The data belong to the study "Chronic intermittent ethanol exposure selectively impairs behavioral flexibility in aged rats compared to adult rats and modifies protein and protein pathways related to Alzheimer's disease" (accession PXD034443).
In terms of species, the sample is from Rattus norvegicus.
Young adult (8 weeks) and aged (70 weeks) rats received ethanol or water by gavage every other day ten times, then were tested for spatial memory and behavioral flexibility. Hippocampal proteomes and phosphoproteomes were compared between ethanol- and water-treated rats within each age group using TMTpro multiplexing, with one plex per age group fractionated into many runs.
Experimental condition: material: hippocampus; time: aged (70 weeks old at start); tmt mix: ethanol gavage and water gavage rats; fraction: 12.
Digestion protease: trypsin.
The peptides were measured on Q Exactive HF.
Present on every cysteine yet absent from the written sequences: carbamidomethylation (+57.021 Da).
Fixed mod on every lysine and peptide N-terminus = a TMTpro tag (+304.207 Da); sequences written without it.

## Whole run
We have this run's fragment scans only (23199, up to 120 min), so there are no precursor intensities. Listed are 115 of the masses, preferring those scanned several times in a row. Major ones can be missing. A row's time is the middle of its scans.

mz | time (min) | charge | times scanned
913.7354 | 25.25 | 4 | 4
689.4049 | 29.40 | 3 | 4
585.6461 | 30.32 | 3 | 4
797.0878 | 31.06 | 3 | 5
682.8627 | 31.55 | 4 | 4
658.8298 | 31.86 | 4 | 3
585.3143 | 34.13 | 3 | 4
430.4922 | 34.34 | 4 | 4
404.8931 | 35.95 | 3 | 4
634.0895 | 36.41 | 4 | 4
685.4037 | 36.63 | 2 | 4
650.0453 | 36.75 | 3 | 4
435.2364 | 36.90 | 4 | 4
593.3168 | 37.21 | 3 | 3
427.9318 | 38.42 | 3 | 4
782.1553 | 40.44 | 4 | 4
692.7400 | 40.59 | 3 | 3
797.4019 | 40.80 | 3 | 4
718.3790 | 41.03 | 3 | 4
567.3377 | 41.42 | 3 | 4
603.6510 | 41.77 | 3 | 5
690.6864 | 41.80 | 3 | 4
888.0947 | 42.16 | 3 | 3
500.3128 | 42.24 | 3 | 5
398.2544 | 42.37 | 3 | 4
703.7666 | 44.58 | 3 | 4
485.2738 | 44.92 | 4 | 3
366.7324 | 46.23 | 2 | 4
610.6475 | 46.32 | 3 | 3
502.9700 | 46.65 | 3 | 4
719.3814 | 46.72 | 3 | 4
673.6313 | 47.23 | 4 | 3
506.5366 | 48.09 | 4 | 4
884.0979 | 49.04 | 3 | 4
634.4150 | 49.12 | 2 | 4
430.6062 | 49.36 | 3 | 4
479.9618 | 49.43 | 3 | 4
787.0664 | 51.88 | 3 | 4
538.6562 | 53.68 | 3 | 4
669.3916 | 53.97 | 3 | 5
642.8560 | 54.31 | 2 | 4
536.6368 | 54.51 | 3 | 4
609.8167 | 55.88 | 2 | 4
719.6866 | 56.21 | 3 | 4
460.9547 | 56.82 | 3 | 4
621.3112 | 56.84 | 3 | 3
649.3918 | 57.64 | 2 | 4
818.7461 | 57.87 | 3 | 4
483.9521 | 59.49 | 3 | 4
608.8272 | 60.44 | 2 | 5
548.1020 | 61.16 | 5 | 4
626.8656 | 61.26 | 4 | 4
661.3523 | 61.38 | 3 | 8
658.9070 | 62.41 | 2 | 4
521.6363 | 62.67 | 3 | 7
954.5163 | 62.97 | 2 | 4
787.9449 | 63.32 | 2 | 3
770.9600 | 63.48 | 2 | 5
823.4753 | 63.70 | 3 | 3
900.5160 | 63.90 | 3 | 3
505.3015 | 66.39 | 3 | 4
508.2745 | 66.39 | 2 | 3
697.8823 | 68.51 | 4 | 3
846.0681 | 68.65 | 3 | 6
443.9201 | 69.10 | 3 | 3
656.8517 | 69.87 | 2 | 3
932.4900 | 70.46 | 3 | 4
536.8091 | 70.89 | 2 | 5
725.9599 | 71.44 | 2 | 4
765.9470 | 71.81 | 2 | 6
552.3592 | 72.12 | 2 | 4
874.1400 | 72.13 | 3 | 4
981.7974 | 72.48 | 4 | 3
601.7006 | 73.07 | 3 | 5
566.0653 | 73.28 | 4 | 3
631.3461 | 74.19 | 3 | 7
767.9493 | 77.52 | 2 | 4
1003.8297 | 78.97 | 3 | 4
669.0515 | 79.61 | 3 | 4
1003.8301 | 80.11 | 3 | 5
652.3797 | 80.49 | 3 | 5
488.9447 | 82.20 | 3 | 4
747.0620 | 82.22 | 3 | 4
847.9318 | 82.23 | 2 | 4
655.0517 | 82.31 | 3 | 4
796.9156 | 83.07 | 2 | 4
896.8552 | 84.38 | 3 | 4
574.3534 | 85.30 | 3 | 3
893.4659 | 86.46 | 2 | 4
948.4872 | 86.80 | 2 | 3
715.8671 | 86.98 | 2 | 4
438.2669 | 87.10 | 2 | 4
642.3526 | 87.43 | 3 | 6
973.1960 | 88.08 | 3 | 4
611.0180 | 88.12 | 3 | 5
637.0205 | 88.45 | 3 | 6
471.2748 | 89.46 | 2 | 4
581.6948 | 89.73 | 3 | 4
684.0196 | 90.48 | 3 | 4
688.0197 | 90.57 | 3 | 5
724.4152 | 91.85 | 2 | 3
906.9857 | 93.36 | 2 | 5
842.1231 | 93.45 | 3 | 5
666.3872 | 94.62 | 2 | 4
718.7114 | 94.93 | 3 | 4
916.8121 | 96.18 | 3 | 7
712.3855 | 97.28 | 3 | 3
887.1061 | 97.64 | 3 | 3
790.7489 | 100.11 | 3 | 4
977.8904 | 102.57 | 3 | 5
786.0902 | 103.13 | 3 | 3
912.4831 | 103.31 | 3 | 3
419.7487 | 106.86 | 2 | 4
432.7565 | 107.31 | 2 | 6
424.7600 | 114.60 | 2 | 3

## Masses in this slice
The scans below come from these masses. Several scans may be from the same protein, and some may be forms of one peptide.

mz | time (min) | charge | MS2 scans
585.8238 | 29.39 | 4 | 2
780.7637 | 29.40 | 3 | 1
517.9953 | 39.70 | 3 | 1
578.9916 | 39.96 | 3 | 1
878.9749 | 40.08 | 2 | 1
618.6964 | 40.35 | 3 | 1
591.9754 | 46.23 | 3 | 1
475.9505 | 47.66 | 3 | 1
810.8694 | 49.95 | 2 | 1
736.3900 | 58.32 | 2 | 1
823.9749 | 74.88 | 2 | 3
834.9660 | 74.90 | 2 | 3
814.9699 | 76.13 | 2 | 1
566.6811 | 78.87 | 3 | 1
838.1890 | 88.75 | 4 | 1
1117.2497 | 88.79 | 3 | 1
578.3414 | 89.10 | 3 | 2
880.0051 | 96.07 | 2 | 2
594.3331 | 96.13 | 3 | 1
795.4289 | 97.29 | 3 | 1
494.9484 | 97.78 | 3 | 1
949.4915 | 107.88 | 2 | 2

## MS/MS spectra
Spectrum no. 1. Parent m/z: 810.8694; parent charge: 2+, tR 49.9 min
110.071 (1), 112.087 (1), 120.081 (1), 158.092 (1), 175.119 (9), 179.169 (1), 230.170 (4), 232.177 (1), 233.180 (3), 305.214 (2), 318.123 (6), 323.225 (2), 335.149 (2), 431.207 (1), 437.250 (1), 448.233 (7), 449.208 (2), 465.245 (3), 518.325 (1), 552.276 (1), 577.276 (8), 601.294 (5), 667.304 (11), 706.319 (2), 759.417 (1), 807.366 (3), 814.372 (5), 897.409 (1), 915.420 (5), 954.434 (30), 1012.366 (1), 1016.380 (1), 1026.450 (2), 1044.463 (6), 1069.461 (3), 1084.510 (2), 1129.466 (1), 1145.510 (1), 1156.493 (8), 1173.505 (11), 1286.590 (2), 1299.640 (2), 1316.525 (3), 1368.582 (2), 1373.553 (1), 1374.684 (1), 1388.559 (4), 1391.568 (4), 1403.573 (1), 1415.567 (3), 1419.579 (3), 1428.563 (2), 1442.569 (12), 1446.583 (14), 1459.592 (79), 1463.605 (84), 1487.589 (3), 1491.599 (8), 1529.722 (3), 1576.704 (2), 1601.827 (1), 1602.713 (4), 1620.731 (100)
Labelled peaks: 112.087 -> imm(R-NH3), 120.081 -> imm(F), 158.092 -> y1-NH3, 175.119 -> y1, 305.214 -> tag ion, 318.123 -> y2-NH3, 335.149 -> y2, 431.207 -> y3-NH3, 437.250 -> a1, 448.233 -> y3, 465.245 -> b1, 552.276 -> b2, 577.276 -> y4, 667.304 -> b3, 706.319 -> y5, 807.366 -> y6, 814.372 -> b4, 897.409 -> b5-H2O, 915.420 -> b5, 954.434 -> y7, 1026.450 -> b6-H2O, 1044.463 -> b6, 1069.461 -> y8, 1145.510 -> a7, 1156.493 -> y9, 1173.505 -> b7, 1286.590 -> b8, 1620.731 -> precursor
Likeliest peptide: CSDFTEEICR
Match probability: 0.99
Also possible: n/a
From: Isocitrate dehydrogenase [NAD] subunit alpha, mitochondrial (Idh3a, Q99NA5)

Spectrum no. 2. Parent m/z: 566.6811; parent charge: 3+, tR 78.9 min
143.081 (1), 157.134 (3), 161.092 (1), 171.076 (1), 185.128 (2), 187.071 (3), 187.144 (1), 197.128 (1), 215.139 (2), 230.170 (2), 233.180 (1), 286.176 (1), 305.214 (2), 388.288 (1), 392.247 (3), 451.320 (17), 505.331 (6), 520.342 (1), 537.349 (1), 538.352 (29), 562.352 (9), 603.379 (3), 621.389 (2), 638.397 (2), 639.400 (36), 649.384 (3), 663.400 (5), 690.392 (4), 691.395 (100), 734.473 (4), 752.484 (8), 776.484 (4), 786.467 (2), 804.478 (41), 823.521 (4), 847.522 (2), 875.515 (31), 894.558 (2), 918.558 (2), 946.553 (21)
Labelled peaks: 143.081 -> int(AA), 157.134 -> int(IA-CO), 185.128 -> int(IA), 187.071 -> int(GE), 187.144 -> int(LT-CO), 197.128 -> int(LT-H2O), 215.139 -> int(LT), 286.176 -> int(ALT), 305.214 -> tag ion, 392.247 -> b1, 451.320 -> y1, 505.331 -> b2, 520.342 -> y2-H2O, 538.352 -> y2, 562.352 -> b3, 621.389 -> y3-H2O, 639.400 -> y3, 663.400 -> a4, 691.395 -> b4, 734.473 -> y4-H2O, 752.484 -> y4, 776.484 -> a5, 786.467 -> b5-H2O, 804.478 -> b5, 823.521 -> y5, 847.522 -> a6, 875.515 -> b6, 894.558 -> y6, 918.558 -> a7, 946.553 -> b7
Likeliest peptide: SLGEIAALTSK
Match probability: 0.99
Also possible: n/a
From: Vinculin (Vcl, P85972)

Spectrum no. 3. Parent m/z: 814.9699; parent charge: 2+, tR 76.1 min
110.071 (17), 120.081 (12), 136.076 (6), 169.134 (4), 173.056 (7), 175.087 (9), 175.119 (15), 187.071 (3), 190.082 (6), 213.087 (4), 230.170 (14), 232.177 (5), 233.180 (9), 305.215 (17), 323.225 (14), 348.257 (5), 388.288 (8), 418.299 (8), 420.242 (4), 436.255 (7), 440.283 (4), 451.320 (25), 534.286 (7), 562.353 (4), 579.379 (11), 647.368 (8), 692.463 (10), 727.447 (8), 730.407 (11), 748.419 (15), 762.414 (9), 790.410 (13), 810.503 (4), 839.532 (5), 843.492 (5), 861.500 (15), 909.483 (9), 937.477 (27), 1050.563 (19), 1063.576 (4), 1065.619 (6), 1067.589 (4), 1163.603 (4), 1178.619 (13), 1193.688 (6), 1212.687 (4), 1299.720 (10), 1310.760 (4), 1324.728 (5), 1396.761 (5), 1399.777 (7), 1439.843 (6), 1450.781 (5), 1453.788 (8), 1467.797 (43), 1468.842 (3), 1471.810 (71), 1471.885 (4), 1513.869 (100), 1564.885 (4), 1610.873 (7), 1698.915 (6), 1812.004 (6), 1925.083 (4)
Labelled peaks: 120.081 -> imm(F), 305.215 -> tag ion, 436.255 -> b1, 451.320 -> y1, 562.353 -> y2-NH3, 579.379 -> y2, 692.463 -> y3, 762.414 -> a5, 790.410 -> b5, 839.532 -> y4, 909.483 -> a6, 937.477 -> b6, 1050.563 -> b7, 1178.619 -> b8, 1193.688 -> y8
Likeliest peptide: MS(-18.01)DGLFLQK
Match probability: 0.45
Also possible: MSD(-18.01)GLFLQK, probability 0.40
From: Isocitrate dehydrogenase [NAD] subunit alpha, mitochondrial (Idh3a, Q99NA5)

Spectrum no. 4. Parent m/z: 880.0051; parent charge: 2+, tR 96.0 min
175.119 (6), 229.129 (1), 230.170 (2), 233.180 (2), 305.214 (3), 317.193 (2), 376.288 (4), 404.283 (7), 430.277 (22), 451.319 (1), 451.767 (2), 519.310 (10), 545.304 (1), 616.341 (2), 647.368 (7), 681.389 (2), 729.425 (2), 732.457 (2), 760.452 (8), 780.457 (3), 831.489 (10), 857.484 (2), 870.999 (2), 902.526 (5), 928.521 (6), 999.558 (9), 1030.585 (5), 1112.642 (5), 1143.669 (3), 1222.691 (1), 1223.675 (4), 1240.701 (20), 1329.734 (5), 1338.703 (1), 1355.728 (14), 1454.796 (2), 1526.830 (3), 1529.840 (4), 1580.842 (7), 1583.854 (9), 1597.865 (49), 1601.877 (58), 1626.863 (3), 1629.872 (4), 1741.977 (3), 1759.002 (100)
Labelled peaks: 175.119 -> y1, 229.129 -> y2-NH3, 305.214 -> tag ion, 317.193 -> y3, 376.288 -> a1, 404.283 -> b1, 430.277 -> y4, 519.310 -> b2, 545.304 -> y5, 616.341 -> y6, 647.368 -> b3, 729.425 -> y7, 732.457 -> a4, 760.452 -> b4, 831.489 -> b5, 857.484 -> y8, 870.999 -> precursor-H2O^2, 902.526 -> b6, 928.521 -> y9, 999.558 -> y10, 1030.585 -> b7, 1112.642 -> y11, 1143.669 -> b8, 1222.691 -> y12-H2O, 1223.675 -> y12-NH3, 1240.701 -> y12, 1329.734 -> b10, 1338.703 -> y13-NH3, 1355.728 -> y13, 1759.002 -> precursor
Likeliest peptide: VDQLAAQLADLAAR
Match probability: 0.99
Also possible: n/a
From: Vinculin (Vcl, P85972)

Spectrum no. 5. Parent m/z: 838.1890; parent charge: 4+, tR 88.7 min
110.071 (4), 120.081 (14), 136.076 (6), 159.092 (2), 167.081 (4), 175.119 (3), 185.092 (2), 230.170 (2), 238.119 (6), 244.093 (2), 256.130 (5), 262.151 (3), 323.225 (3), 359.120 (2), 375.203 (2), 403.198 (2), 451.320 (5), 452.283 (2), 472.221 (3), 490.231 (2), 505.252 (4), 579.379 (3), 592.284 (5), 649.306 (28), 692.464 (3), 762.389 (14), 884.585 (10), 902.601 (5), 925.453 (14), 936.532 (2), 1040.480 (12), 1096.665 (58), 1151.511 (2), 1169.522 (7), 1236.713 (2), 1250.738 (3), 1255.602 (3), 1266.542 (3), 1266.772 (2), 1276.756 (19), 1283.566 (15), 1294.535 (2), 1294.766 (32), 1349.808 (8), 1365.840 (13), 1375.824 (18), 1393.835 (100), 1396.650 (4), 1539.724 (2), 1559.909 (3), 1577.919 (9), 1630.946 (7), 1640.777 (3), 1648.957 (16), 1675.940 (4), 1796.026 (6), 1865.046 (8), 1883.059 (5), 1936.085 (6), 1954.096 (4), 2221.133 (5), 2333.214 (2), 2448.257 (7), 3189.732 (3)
Labelled peaks: 120.081 -> imm(F), 136.076 -> imm(Y), 159.092 -> imm(W), 167.081 -> int(PS-H2O), 175.119 -> y1, 185.092 -> int(PS), 238.119 -> int(PSA-H2O), 244.093 -> int(NE), 256.130 -> int(PSA), 262.151 -> y2, 359.120 -> int(NED), 403.198 -> int(PSAF), 452.283 -> b1, 490.231 -> int(PSAFS), 505.252 -> y4, 592.284 -> y5, 649.306 -> y6, 762.389 -> y7, 884.585 -> b2, 925.453 -> y8, 1040.480 -> y9, 1096.665 -> b4, 1151.511 -> y10-H2O, 1169.522 -> y10, 1266.542 -> y11-NH3, 1266.772 -> a6, 1276.756 -> b6-H2O, 1283.566 -> y11, 1294.766 -> b6, 1365.840 -> a7, 1375.824 -> b7-H2O, 1393.835 -> b7, 1396.650 -> y12, 1559.909 -> b9-H2O, 1577.919 -> b9, 1630.946 -> b10-H2O, 1648.957 -> b10, 1796.026 -> b11, 1865.046 -> b12-H2O, 1883.059 -> b12, 1936.085 -> b13-H2O, 1954.096 -> b13
Likeliest peptide: FKPDPTVPSAFSALNEDYIGSGWSR
Match probability: 0.99
Also possible: n/a
From: Exo/endonuclease G (Exog, A0ABK0LY75)

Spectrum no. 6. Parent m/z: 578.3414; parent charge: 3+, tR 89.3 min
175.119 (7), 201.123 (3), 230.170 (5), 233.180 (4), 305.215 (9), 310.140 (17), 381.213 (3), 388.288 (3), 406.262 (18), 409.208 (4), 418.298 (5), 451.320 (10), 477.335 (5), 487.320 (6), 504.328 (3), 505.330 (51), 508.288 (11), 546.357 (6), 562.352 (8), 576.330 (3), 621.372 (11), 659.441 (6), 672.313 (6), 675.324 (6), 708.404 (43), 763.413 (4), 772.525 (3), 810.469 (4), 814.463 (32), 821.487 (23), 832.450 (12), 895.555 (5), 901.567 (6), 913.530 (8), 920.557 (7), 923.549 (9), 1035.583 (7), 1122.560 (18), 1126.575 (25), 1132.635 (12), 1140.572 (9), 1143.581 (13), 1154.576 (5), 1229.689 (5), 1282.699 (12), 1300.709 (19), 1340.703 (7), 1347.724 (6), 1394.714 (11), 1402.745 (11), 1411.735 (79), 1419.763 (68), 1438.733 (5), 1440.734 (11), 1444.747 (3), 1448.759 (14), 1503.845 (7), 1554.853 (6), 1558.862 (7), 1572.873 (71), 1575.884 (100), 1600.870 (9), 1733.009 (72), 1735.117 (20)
Labelled peaks: 305.215 -> tag ion, 418.298 -> b1, 451.320 -> y1, 546.357 -> b2, 659.441 -> b3, 772.525 -> b4, 810.469 -> y4, 895.555 -> a5, 923.549 -> b5, 1282.699 -> b8, 1733.009 -> precursor
Likeliest peptide: LQLLEPFDK plus a sodium ion in place of a proton (+21.982 Da), site not determined
Match probability: 0.40
Also possible: n/a
From: Aconitate hydratase, mitochondrial (Aco2, Q9ER34), if the peptide is right

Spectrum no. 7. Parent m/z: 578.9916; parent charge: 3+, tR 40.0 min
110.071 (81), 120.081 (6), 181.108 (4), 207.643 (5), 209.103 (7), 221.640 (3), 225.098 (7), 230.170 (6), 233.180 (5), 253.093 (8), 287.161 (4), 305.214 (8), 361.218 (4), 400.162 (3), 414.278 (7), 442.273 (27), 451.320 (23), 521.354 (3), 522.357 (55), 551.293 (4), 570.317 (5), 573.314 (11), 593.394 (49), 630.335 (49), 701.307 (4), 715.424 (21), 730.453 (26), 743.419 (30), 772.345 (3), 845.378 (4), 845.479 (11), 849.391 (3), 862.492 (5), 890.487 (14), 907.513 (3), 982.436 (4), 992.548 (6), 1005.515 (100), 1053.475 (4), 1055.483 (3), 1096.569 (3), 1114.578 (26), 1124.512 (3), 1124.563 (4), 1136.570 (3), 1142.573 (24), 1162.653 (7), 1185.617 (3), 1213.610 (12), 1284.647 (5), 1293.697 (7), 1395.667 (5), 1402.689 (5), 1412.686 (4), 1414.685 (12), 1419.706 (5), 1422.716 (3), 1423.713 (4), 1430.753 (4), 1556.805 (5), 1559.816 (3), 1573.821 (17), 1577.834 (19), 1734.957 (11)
Labelled peaks: 110.071 -> imm(H), 120.081 -> imm(F), 181.108 -> int(HA-CO), 209.103 -> int(HA), 221.640 -> b1^2, 225.098 -> int(DH-CO), 253.093 -> int(DH), 287.161 -> b2^2, 305.214 -> tag ion, 400.162 -> int(FDH), 414.278 -> a1, 442.273 -> b1, 451.320 -> y1, 522.357 -> y2, 573.314 -> b2, 593.394 -> y3, 630.335 -> b3, 715.424 -> a4, 730.453 -> y4, 743.419 -> b4, 845.479 -> y5, 862.492 -> a5, 890.487 -> b5, 992.548 -> y6, 1005.515 -> b6, 1114.578 -> a7, 1124.563 -> b7-H2O, 1142.573 -> b7, 1162.653 -> y8, 1185.617 -> a8, 1213.610 -> b8, 1284.647 -> b9, 1293.697 -> y9, 1734.957 -> precursor
Likeliest peptide: HMGLFDHAAK
Match probability: 0.99
Also possible: n/a
From: Isocitrate dehydrogenase [NAD] subunit alpha, mitochondrial (Idh3a, Q99NA5)

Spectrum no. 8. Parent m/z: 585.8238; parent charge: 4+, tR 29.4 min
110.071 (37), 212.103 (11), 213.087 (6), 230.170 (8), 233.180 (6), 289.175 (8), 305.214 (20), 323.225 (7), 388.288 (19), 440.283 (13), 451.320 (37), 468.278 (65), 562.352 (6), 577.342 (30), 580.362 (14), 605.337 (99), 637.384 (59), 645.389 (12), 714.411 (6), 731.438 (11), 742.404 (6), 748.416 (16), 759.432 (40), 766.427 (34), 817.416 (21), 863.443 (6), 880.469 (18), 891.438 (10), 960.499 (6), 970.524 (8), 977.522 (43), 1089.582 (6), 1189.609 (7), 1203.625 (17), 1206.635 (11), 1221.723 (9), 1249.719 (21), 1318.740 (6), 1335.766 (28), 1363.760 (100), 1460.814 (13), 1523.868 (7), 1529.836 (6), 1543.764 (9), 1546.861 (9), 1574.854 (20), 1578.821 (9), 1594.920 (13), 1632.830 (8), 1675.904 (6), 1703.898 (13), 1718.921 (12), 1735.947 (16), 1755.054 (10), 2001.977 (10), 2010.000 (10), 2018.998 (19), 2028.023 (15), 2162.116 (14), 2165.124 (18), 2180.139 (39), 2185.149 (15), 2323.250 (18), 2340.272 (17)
Labelled peaks: 110.071 -> imm(H), 212.103 -> int(NP), 213.087 -> int(PD), 305.214 -> tag ion, 440.283 -> a1, 451.320 -> y1, 468.278 -> b1, 562.352 -> y2-H2O, 577.342 -> a2, 580.362 -> y2, 605.337 -> b2, 637.384 -> y3, 645.389 -> int(PDK), 748.416 -> y4-H2O, 759.432 -> int(PDKN), 766.427 -> y4, 817.416 -> b4, 863.443 -> y5-NH3, 880.469 -> y5, 960.499 -> y6-NH3, 970.524 -> int(PDKNPN), 977.522 -> y6, 1221.723 -> a5, 1249.719 -> b5, 1335.766 -> a6, 1363.760 -> b6, 1460.814 -> b7, 1523.868 -> y8, 1546.861 -> a8, 1574.854 -> b8, 1675.904 -> a9, 1703.898 -> b9, 1718.921 -> y10-NH3, 1735.947 -> y10, 2340.272 -> precursor
Likeliest peptide: YHPDKNPNEGEK
Match probability: 0.99
Also possible: n/a
From: DnaJ homolog subfamily A member 1 (Dnaja1, P63036)

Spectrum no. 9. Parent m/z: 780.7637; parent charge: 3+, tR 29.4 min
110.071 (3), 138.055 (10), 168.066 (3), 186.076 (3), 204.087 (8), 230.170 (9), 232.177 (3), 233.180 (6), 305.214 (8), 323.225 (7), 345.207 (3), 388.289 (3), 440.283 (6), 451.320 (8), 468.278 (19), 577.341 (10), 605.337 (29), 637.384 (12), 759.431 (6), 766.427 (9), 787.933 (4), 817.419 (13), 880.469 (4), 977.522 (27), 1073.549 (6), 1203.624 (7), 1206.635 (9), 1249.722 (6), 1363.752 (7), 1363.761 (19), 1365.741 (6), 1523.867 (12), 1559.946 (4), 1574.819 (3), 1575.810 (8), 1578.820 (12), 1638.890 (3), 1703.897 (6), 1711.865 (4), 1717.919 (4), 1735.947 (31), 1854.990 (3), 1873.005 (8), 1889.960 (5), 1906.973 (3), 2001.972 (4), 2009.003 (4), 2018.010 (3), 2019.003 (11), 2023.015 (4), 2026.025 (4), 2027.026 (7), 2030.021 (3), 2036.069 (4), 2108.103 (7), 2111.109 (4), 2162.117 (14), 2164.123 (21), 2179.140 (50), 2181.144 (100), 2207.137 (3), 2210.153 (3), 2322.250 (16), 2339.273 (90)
The same neutral mass as scan 8, in a different charge state and at about the same time. Shared peaks include scan 8's b9, y1, y3, y4, y5, y6, y8 and y10.
Labelled peaks: 110.071 -> imm(H), 305.214 -> tag ion, 440.283 -> a1, 451.320 -> y1, 468.278 -> b1, 577.341 -> a2, 605.337 -> b2, 637.384 -> y3, 759.431 -> int(PDKN), 766.427 -> y4, 787.933 -> b8^2, 817.419 -> b4, 880.469 -> y5, 977.522 -> y6, 1073.549 -> y7-H2O, 1249.722 -> b5, 1363.761 -> b6, 1523.867 -> y8, 1638.890 -> y9, 1703.897 -> b9, 1735.947 -> y10, 1854.990 -> y11-H2O, 1873.005 -> y11, 1889.960 -> b11
Likeliest peptide: YHPDKNPNEGEK
Match probability: 0.99
Also possible: n/a
From: DnaJ homolog subfamily A member 1 (Dnaja1, P63036)

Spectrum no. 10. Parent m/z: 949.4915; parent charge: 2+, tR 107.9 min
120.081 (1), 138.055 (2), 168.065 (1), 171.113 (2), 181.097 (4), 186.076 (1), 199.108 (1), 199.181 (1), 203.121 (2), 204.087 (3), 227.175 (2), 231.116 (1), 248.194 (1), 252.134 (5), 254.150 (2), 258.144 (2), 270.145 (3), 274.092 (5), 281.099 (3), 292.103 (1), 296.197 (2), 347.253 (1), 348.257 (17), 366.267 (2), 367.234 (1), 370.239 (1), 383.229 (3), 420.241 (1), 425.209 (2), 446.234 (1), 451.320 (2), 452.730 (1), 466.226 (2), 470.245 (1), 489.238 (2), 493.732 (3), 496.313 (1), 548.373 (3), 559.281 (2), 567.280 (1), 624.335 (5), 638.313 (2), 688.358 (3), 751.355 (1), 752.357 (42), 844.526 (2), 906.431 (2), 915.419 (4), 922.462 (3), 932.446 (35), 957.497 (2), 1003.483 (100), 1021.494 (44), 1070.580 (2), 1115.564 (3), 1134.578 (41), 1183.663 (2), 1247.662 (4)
Labelled peaks: 171.113 -> int(AV), 181.097 -> int(PT-H2O), 199.108 -> int(PT), 199.181 -> int(LL-CO), 203.121 -> int(VM-CO), 227.175 -> int(LL), 231.116 -> int(VM), 252.134 -> int(PTA-H2O), 258.144 -> int(SAV), 270.145 -> int(PTA), 281.099 -> y2, 383.229 -> int(PTAL), 420.241 -> b1, 496.313 -> int(PTALL), 567.280 -> b2, 638.313 -> b3, 688.358 -> b4-CH4SO, 752.357 -> b4, 932.446 -> b6-H2O, 957.497 -> b7-CH4SO, 1003.483 -> b7-H2O, 1021.494 -> b7, 1070.580 -> b8-CH4SO, 1134.578 -> b8, 1183.663 -> b9-CH4SO, 1247.662 -> b9
Likeliest peptide: DM(+15.99)ANPTALLLSAVMM
Match probability: 0.99
Also possible: n/a
From: Isocitrate dehydrogenase [NAD] subunit alpha, mitochondrial (Idh3a, Q99NA5)

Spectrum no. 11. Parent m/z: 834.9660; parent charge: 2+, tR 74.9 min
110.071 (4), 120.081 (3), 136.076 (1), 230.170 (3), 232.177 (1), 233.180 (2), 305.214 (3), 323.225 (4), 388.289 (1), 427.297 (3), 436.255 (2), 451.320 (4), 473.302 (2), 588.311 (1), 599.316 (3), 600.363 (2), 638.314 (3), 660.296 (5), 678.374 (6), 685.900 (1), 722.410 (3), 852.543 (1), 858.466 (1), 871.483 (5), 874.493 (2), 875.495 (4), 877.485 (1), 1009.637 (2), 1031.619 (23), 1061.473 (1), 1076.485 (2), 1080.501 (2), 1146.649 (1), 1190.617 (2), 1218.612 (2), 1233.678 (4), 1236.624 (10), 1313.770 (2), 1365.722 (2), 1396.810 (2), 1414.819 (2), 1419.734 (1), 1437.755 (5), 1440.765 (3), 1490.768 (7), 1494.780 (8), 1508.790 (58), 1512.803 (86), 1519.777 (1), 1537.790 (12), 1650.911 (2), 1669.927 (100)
Labelled peaks: 120.081 -> imm(F), 305.214 -> tag ion, 436.255 -> b1, 451.320 -> y1, 660.296 -> b3, 1009.637 -> y6, 1146.649 -> y7, 1190.617 -> a8, 1218.612 -> b8, 1233.678 -> y8
Likeliest peptide: MSDGLFLQK, carrying a sodium ion in place of a proton (+21.982 Da) at an undetermined site
Match probability: 0.40
Also possible: n/a
From: Isocitrate dehydrogenase [NAD] subunit alpha, mitochondrial (Idh3a, Q99NA5), if the peptide is right

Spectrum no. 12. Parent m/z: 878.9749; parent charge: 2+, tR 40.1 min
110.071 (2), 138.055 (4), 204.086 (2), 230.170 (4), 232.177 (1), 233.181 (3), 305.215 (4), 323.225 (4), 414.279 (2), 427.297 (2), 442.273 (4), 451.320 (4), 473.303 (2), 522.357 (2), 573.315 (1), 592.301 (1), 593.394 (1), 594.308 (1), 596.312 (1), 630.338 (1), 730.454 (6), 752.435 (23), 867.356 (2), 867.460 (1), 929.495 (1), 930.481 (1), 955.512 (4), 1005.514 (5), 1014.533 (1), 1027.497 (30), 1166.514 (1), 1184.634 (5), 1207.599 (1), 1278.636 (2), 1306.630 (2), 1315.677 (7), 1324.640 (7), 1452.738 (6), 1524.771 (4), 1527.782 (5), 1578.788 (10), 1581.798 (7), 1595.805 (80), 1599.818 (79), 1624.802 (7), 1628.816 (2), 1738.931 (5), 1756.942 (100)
Compared with scan 7, the neutral mass is about 21.98 Da heavier. Shared peaks include that scan's b1, b2, b3, y1, y2, y3 and y4. Moved by the same mass: that scan's b6 to 1027.497, b9 to 1306.630, y5 to 867.460, y6 to 1014.533, y8 to 1184.634.
Labelled peaks: 110.071 -> imm(H), 305.215 -> tag ion, 414.279 -> a1, 442.273 -> b1, 451.320 -> y1, 522.357 -> y2, 573.315 -> b2, 593.394 -> y3, 630.338 -> b3, 730.454 -> y4, 867.460 -> y5, 1014.533 -> y6, 1027.497 -> b6, 1184.634 -> y8, 1278.636 -> a9, 1306.630 -> b9, 1315.677 -> y9, 1756.942 -> precursor
Likeliest peptide: HMGLFDHAAK with a sodium ion in place of a proton (+21.982 Da) (unlocalised)
Match probability: 0.90
Also possible: n/a
From: Isocitrate dehydrogenase [NAD] subunit alpha, mitochondrial (Idh3a, Q99NA5)

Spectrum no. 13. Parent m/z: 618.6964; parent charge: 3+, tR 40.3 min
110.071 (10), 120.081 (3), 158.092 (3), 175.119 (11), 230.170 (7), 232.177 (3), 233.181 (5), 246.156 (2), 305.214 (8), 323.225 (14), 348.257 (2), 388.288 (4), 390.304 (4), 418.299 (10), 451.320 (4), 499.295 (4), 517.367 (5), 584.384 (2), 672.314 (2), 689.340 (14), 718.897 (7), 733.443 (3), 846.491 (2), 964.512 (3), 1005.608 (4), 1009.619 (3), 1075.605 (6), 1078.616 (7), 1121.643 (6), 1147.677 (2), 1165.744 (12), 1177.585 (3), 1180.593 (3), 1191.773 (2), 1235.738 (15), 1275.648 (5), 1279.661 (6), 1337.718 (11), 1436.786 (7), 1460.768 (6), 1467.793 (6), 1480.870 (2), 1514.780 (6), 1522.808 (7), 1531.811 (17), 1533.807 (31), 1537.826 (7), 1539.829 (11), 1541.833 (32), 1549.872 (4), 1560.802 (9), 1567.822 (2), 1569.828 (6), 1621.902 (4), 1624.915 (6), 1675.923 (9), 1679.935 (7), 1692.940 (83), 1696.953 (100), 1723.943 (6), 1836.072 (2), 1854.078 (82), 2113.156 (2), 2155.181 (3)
Labelled peaks: 158.092 -> y1-NH3, 175.119 -> y1, 246.156 -> y2, 305.214 -> tag ion, 390.304 -> a1, 418.299 -> b1, 517.367 -> b2, 672.314 -> y6-NH3, 689.340 -> y6, 718.897 -> y10^2, 733.443 -> b4, 1121.643 -> y7, 1165.744 -> b5, 1337.718 -> y9, 1436.786 -> y10, 1480.870 -> b8, 1854.078 -> precursor
Likeliest peptide: IVSEKPMSQAR
Match probability: 0.99
Also possible: n/a
From: Coiled-coil domain containing 9B (Ccdc9b, D3ZKN0)

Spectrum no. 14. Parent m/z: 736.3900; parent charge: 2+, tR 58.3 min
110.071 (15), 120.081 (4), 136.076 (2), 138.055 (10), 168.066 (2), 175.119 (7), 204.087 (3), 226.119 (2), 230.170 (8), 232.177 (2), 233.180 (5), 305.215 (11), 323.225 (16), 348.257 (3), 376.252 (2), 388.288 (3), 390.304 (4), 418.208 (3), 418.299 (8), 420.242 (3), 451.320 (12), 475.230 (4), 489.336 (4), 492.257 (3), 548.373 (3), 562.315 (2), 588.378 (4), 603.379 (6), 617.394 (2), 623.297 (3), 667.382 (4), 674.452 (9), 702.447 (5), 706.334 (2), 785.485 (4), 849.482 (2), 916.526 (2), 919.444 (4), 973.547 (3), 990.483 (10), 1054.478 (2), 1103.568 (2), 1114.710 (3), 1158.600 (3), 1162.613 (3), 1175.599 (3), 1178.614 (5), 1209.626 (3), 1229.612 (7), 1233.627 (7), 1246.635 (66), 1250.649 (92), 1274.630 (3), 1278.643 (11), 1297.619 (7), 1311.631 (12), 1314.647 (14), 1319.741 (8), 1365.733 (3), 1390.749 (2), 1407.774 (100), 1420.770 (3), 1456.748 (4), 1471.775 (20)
Labelled peaks: 136.076 -> imm(Y), 175.119 -> y1, 305.215 -> tag ion, 390.304 -> a1, 418.208 -> y3-NH3, 418.299 -> b1, 475.230 -> y4-NH3, 489.336 -> b2, 492.257 -> y4, 603.379 -> b3, 623.297 -> y5, 674.452 -> a4, 702.447 -> b4, 706.334 -> y6-CH4SO, 785.485 -> b5-CH4SO, 849.482 -> b5, 916.526 -> b6-CH4SO, 919.444 -> y8-CH4SO, 973.547 -> b7-CH4SO, 990.483 -> y9-CH4SO, 1054.478 -> y9, 1471.775 -> precursor
Likeliest peptide: LANVM(+15.99)MGPYR
Match probability: 0.90
Also possible: n/a
From: Vinculin (Vcl, P85972)

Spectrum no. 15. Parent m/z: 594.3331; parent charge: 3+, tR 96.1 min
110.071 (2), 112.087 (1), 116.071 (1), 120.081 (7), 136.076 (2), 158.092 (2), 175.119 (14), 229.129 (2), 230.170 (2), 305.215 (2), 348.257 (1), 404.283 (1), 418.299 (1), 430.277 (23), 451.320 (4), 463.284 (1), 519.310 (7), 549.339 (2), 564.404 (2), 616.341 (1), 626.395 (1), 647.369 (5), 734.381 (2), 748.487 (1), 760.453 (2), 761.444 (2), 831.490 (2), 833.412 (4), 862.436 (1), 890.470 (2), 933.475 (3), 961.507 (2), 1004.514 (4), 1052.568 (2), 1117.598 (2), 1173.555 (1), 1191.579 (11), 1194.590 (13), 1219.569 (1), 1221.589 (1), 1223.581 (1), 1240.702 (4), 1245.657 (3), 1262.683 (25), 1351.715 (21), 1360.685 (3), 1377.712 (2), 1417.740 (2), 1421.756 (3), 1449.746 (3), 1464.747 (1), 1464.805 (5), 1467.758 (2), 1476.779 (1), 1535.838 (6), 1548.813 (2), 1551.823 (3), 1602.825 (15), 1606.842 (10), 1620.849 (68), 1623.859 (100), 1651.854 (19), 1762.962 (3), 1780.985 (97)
Labelled peaks: none made
Likeliest peptide: not identified

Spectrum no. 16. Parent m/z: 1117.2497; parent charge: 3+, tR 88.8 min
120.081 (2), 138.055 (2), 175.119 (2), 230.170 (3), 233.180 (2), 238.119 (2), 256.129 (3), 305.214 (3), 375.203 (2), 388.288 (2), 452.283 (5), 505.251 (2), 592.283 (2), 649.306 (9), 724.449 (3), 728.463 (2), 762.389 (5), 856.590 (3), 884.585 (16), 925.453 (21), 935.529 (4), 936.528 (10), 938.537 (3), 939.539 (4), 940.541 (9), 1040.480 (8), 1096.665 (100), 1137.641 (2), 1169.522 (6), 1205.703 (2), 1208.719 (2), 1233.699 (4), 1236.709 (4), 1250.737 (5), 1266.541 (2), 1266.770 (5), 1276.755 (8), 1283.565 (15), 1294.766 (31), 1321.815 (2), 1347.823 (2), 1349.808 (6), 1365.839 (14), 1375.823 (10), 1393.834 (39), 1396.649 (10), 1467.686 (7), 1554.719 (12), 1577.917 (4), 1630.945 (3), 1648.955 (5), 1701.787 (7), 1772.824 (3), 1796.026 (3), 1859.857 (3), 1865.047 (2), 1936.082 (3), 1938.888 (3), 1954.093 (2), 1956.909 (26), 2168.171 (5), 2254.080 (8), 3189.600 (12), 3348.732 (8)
Same neutral mass as scan 5, at another charge and at about the same time. Recurring here: that scan's y5, y6, y7, y8, y9, y10, y11 and y12.
Labelled peaks: 120.081 -> imm(F), 175.119 -> y1, 238.119 -> int(PSA-H2O), 256.129 -> int(PSA), 305.214 -> tag ion, 452.283 -> b1, 505.251 -> y4, 592.283 -> y5, 649.306 -> y6, 762.389 -> y7, 856.590 -> a2, 884.585 -> b2, 925.453 -> y8, 1040.480 -> y9, 1096.665 -> b4, 1169.522 -> y10, 1266.541 -> y11-NH3, 1266.770 -> a6, 1276.755 -> b6-H2O, 1283.565 -> y11, 1294.766 -> b6, 1365.839 -> a7, 1375.823 -> b7-H2O, 1393.834 -> b7, 1396.649 -> y12, 1467.686 -> y13, 1554.719 -> y14, 1577.917 -> b9, 1630.945 -> b10-H2O, 1648.955 -> b10, 1701.787 -> y15, 1772.824 -> y16, 1796.026 -> b11, 1859.857 -> y17, 1865.047 -> b12-H2O, 1936.082 -> b13-H2O, 1938.888 -> y18-H2O, 1954.093 -> b13, 1956.909 -> y18, 2254.080 -> y21
Likeliest peptide: FKPDPTVPSAFSALNEDYIGSGWSR
Match probability: 0.99
Also possible: n/a
From: Exo/endonuclease G (Exog, A0ABK0LY75)

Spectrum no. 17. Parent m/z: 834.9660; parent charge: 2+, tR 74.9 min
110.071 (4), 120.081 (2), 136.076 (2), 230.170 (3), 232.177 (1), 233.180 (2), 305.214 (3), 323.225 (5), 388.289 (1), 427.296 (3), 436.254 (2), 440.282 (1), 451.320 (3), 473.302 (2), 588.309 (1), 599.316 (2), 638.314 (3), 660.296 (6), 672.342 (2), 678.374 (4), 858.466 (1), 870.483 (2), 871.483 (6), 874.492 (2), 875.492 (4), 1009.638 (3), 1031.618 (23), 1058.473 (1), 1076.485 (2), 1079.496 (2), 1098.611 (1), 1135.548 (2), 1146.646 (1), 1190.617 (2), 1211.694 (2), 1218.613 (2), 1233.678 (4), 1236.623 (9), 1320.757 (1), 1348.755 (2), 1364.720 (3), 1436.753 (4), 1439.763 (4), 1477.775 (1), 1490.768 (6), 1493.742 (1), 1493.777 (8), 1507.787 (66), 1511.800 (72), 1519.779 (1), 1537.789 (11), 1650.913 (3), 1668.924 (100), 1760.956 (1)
Labelled peaks: 120.081 -> imm(F), 305.214 -> tag ion, 436.254 -> b1, 451.320 -> y1, 660.296 -> b3, 1009.638 -> y6, 1146.646 -> y7, 1190.617 -> a8, 1218.613 -> b8, 1233.678 -> y8, 1668.924 -> precursor
Likeliest peptide: MSDGLFLQK + a sodium ion in place of a proton (+21.982 Da) (site open)
Match probability: 0.40
Also possible: n/a
From: Isocitrate dehydrogenase [NAD] subunit alpha, mitochondrial (Idh3a, Q99NA5), if the peptide is right

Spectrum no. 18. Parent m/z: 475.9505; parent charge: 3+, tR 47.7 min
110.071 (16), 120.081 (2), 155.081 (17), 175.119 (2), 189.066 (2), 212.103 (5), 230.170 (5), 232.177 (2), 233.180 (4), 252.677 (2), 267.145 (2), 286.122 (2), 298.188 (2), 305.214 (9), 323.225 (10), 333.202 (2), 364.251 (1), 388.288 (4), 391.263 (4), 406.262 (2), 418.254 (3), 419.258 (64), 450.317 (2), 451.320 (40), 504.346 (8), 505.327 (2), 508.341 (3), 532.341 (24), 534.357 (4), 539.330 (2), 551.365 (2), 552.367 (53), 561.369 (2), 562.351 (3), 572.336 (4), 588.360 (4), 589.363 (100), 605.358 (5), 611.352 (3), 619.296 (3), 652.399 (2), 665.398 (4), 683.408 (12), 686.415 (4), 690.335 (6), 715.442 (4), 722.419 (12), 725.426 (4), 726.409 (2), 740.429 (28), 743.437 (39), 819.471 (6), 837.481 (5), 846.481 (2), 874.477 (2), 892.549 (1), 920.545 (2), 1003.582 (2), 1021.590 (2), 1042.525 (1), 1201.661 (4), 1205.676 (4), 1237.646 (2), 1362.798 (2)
Labelled peaks: 155.081 -> int(GP), 212.103 -> int(GPG), 286.122 -> int(PGM), 305.214 -> tag ion, 333.202 -> y3-H2O^2, 391.263 -> a1, 419.258 -> b1, 451.320 -> y1, 504.346 -> a2, 532.341 -> b2, 534.357 -> y2-H2O, 552.367 -> y2, 561.369 -> a3, 572.336 -> b3-NH3, 589.363 -> b3, 665.398 -> y3-H2O, 683.408 -> y3, 686.415 -> b4, 715.442 -> a5, 722.419 -> y4-H2O, 725.426 -> b5-H2O, 726.409 -> b5-NH3, 740.429 -> y4, 743.437 -> b5, 819.471 -> y5-H2O, 837.481 -> y5, 846.481 -> a6, 874.477 -> b6
Likeliest peptide: NLGPGMTK
Match probability: 0.99
Also possible: n/a
From: Vinculin (Vcl, P85972)

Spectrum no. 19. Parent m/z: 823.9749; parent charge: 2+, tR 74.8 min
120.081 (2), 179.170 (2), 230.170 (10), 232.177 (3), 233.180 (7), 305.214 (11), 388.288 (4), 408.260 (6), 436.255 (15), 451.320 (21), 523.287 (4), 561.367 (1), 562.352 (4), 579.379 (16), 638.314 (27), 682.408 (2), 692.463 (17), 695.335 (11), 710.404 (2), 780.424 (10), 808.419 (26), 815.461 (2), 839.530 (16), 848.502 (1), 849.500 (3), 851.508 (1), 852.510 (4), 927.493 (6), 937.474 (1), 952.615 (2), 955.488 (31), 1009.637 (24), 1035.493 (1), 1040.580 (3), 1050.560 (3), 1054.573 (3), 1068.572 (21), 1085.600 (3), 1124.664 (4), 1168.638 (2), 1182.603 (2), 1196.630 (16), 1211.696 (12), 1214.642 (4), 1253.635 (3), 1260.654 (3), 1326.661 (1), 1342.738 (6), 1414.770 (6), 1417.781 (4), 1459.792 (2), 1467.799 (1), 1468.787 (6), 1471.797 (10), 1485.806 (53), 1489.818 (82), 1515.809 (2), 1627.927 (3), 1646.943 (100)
Labelled peaks: 120.081 -> imm(F), 305.214 -> tag ion, 408.260 -> a1, 436.255 -> b1, 451.320 -> y1, 523.287 -> b2, 561.367 -> y2-H2O, 562.352 -> y2-NH3, 579.379 -> y2, 638.314 -> b3, 692.463 -> y3, 695.335 -> b4, 780.424 -> a5, 808.419 -> b5, 815.461 -> precursor-NH3^2, 839.530 -> y4, 927.493 -> a6, 937.474 -> b6-H2O, 952.615 -> y5, 955.488 -> b6, 1009.637 -> y6, 1040.580 -> a7, 1050.560 -> b7-H2O, 1068.572 -> b7, 1124.664 -> y7, 1168.638 -> a8, 1196.630 -> b8, 1211.696 -> y8, 1646.943 -> precursor
Likeliest peptide: MSDGLFLQK
Match probability: 0.99
Also possible: n/a
From: Isocitrate dehydrogenase [NAD] subunit alpha, mitochondrial (Idh3a, Q99NA5)

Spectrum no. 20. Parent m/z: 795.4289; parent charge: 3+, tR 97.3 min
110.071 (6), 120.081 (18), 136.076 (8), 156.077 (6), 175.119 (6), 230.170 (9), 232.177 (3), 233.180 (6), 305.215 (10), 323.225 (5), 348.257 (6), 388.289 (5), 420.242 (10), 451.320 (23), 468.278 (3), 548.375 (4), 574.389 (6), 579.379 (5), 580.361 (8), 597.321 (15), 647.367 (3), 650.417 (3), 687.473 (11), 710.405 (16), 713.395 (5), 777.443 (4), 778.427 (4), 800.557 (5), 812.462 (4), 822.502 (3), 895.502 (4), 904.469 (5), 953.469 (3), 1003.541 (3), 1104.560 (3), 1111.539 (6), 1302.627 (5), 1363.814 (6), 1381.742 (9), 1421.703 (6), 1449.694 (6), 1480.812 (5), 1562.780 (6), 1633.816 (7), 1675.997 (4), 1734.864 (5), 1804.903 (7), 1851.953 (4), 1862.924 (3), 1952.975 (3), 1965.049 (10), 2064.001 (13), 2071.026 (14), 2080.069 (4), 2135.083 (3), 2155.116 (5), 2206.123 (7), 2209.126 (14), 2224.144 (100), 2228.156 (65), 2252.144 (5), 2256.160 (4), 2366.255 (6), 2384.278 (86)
Labelled peaks: none made
Likeliest peptide: unidentified

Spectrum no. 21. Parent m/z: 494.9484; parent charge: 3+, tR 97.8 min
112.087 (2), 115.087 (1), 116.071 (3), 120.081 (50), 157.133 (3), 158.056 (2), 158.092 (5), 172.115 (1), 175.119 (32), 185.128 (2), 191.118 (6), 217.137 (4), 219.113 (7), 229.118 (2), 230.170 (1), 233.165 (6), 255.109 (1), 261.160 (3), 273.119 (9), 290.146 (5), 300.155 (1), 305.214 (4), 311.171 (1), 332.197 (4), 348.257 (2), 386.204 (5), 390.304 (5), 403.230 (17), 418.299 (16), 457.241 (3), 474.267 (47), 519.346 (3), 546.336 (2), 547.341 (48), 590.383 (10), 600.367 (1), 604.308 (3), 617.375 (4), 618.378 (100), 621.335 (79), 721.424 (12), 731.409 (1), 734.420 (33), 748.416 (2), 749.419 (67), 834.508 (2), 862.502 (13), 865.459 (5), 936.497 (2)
Labelled peaks: 112.087 -> imm(R-NH3), 120.081 -> imm(F), 157.133 -> int(AL-CO), 158.092 -> y1-NH3, 175.119 -> y1, 185.128 -> int(AL), 191.118 -> int(FA-CO), 219.113 -> int(FA), 229.118 -> int(LD), 233.165 -> int(LF-CO), 261.160 -> int(LF), 273.119 -> y2-NH3, 290.146 -> y2, 300.155 -> int(ALD), 305.214 -> tag ion, 311.171 -> y5^2, 332.197 -> int(LFA), 386.204 -> y3-NH3, 390.304 -> a1, 403.230 -> y3, 418.299 -> b1, 457.241 -> y4-NH3, 474.267 -> y4, 519.346 -> a2, 547.341 -> b2, 590.383 -> a3, 600.367 -> b3-H2O, 604.308 -> y5-NH3, 618.378 -> b3, 621.335 -> y5, 721.424 -> a4, 731.409 -> b4-H2O, 734.420 -> y6, 749.419 -> b4, 834.508 -> a5, 862.502 -> b5, 865.459 -> y7, 936.497 -> y8
Likeliest peptide: LEAMLFALDR
Match probability: 0.99
Also possible: n/a
From: Metabotropic glutamate receptor 2 (Grm2, P31421) (or a close relative)

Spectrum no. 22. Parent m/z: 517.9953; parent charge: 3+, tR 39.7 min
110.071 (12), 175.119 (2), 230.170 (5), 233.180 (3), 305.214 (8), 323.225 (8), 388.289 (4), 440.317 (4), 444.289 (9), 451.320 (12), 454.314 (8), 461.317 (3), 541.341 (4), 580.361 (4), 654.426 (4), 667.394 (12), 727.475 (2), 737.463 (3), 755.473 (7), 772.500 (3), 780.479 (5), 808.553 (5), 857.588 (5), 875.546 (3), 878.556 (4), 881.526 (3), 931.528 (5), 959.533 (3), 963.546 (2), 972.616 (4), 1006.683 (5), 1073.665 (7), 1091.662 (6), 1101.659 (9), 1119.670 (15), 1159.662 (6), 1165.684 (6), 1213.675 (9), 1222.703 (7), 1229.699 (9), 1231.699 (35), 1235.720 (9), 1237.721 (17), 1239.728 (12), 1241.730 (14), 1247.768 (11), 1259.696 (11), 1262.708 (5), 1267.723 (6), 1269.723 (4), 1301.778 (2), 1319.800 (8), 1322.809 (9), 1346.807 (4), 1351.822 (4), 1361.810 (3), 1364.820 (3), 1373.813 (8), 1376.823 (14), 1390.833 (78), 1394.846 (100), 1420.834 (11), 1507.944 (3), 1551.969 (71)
Labelled peaks: 305.214 -> tag ion, 451.320 -> y1, 461.317 -> b1, 541.341 -> b2-NH3, 580.361 -> y2, 654.426 -> b3-NH3, 667.394 -> y3, 755.473 -> b4-NH3, 772.500 -> b4, 780.479 -> y4, 881.526 -> y5, 972.616 -> b6, 1073.665 -> a7, 1091.662 -> y7, 1101.659 -> b7, 1551.969 -> precursor
Likeliest peptide: RPLTLSEK
Match probability: 0.90
Also possible: n/a
From: Aconitate hydratase, mitochondrial (Aco2, Q9ER34)

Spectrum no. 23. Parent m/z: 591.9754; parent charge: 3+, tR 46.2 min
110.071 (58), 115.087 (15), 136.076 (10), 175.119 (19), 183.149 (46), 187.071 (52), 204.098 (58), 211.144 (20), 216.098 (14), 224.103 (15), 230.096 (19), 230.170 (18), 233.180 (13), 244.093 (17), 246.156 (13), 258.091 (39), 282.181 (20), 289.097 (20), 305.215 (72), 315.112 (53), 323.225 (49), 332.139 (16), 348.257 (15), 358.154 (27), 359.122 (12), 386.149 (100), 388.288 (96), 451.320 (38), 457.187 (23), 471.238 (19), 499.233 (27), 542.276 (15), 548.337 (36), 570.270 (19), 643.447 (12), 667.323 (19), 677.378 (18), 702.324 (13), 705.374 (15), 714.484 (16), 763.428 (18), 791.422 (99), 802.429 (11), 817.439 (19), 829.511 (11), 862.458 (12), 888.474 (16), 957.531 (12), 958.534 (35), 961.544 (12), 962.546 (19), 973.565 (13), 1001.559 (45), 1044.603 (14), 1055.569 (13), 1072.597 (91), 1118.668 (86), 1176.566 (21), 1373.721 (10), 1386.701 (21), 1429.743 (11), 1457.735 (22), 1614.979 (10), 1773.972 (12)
Labelled peaks: none made
Likeliest peptide: no reliable match

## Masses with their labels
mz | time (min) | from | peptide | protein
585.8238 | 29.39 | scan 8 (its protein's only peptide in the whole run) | YHPDKNPNEGEK | Dnaja1 (rests on one peptide)
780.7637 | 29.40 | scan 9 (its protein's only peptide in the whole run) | YHPDKNPNEGEK | Dnaja1 (rests on one peptide)
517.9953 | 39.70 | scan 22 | RPLTLSEK | Aco2
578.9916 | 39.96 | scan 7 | HMGLFDHAAK | Idh3a
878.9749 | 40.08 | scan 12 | HMGLFDHAAK with a sodium ion in place of a proton (+21.982 Da); the site is not settled | Idh3a
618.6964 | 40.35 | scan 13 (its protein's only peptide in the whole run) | IVSEKPMSQAR | Ccdc9b (rests on one peptide)
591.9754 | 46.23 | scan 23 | unlabelled | -
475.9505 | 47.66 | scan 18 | NLGPGMTK | Vcl
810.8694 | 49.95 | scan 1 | CSDFTEEICR | Idh3a
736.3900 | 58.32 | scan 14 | LANVM(+15.99)MGPYR | Vcl
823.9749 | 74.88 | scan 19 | MSDGLFLQK | Idh3a
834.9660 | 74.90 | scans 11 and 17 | MSDGLFLQK plus a sodium ion in place of a proton (+21.982 Da), site not determined (only a guess) | Idh3a, if the peptide is right
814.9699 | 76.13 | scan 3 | MS(-18.01)DGLFLQK (site uncertain) | Idh3a
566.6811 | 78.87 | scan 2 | SLGEIAALTSK | Vcl
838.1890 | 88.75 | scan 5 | FKPDPTVPSAFSALNEDYIGSGWSR | Exog
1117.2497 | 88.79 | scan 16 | FKPDPTVPSAFSALNEDYIGSGWSR | Exog
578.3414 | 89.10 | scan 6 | LQLLEPFDK and a sodium ion in place of a proton (+21.982 Da), position not fixed by the fragments (only a guess) | Aco2, if the peptide is right
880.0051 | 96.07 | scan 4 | VDQLAAQLADLAAR | Vcl
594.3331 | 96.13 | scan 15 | unlabelled | -
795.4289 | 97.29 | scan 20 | unlabelled | -
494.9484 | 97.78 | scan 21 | LEAMLFALDR | Grm2 (or a close relative)
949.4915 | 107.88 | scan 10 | DM(+15.99)ANPTALLLSAVMM | Idh3a

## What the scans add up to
- Scans 1, 3, 7, 10, 12 and 19: 4 peptides of Isocitrate dehydrogenase [NAD] subunit alpha, mitochondrial (Idh3a, Q99NA5). These scans cover residues 206-214, 300-314, 317-326 and 351-360 of its 366 residues. Scans 11 and 17 may belong here too.
- Scans 2, 4, 14 and 18: 4 peptides of Vinculin (Vcl, P85972). These scans cover residues 163-170, 434-444, 529-538 and 548-561 of its 1066 residues.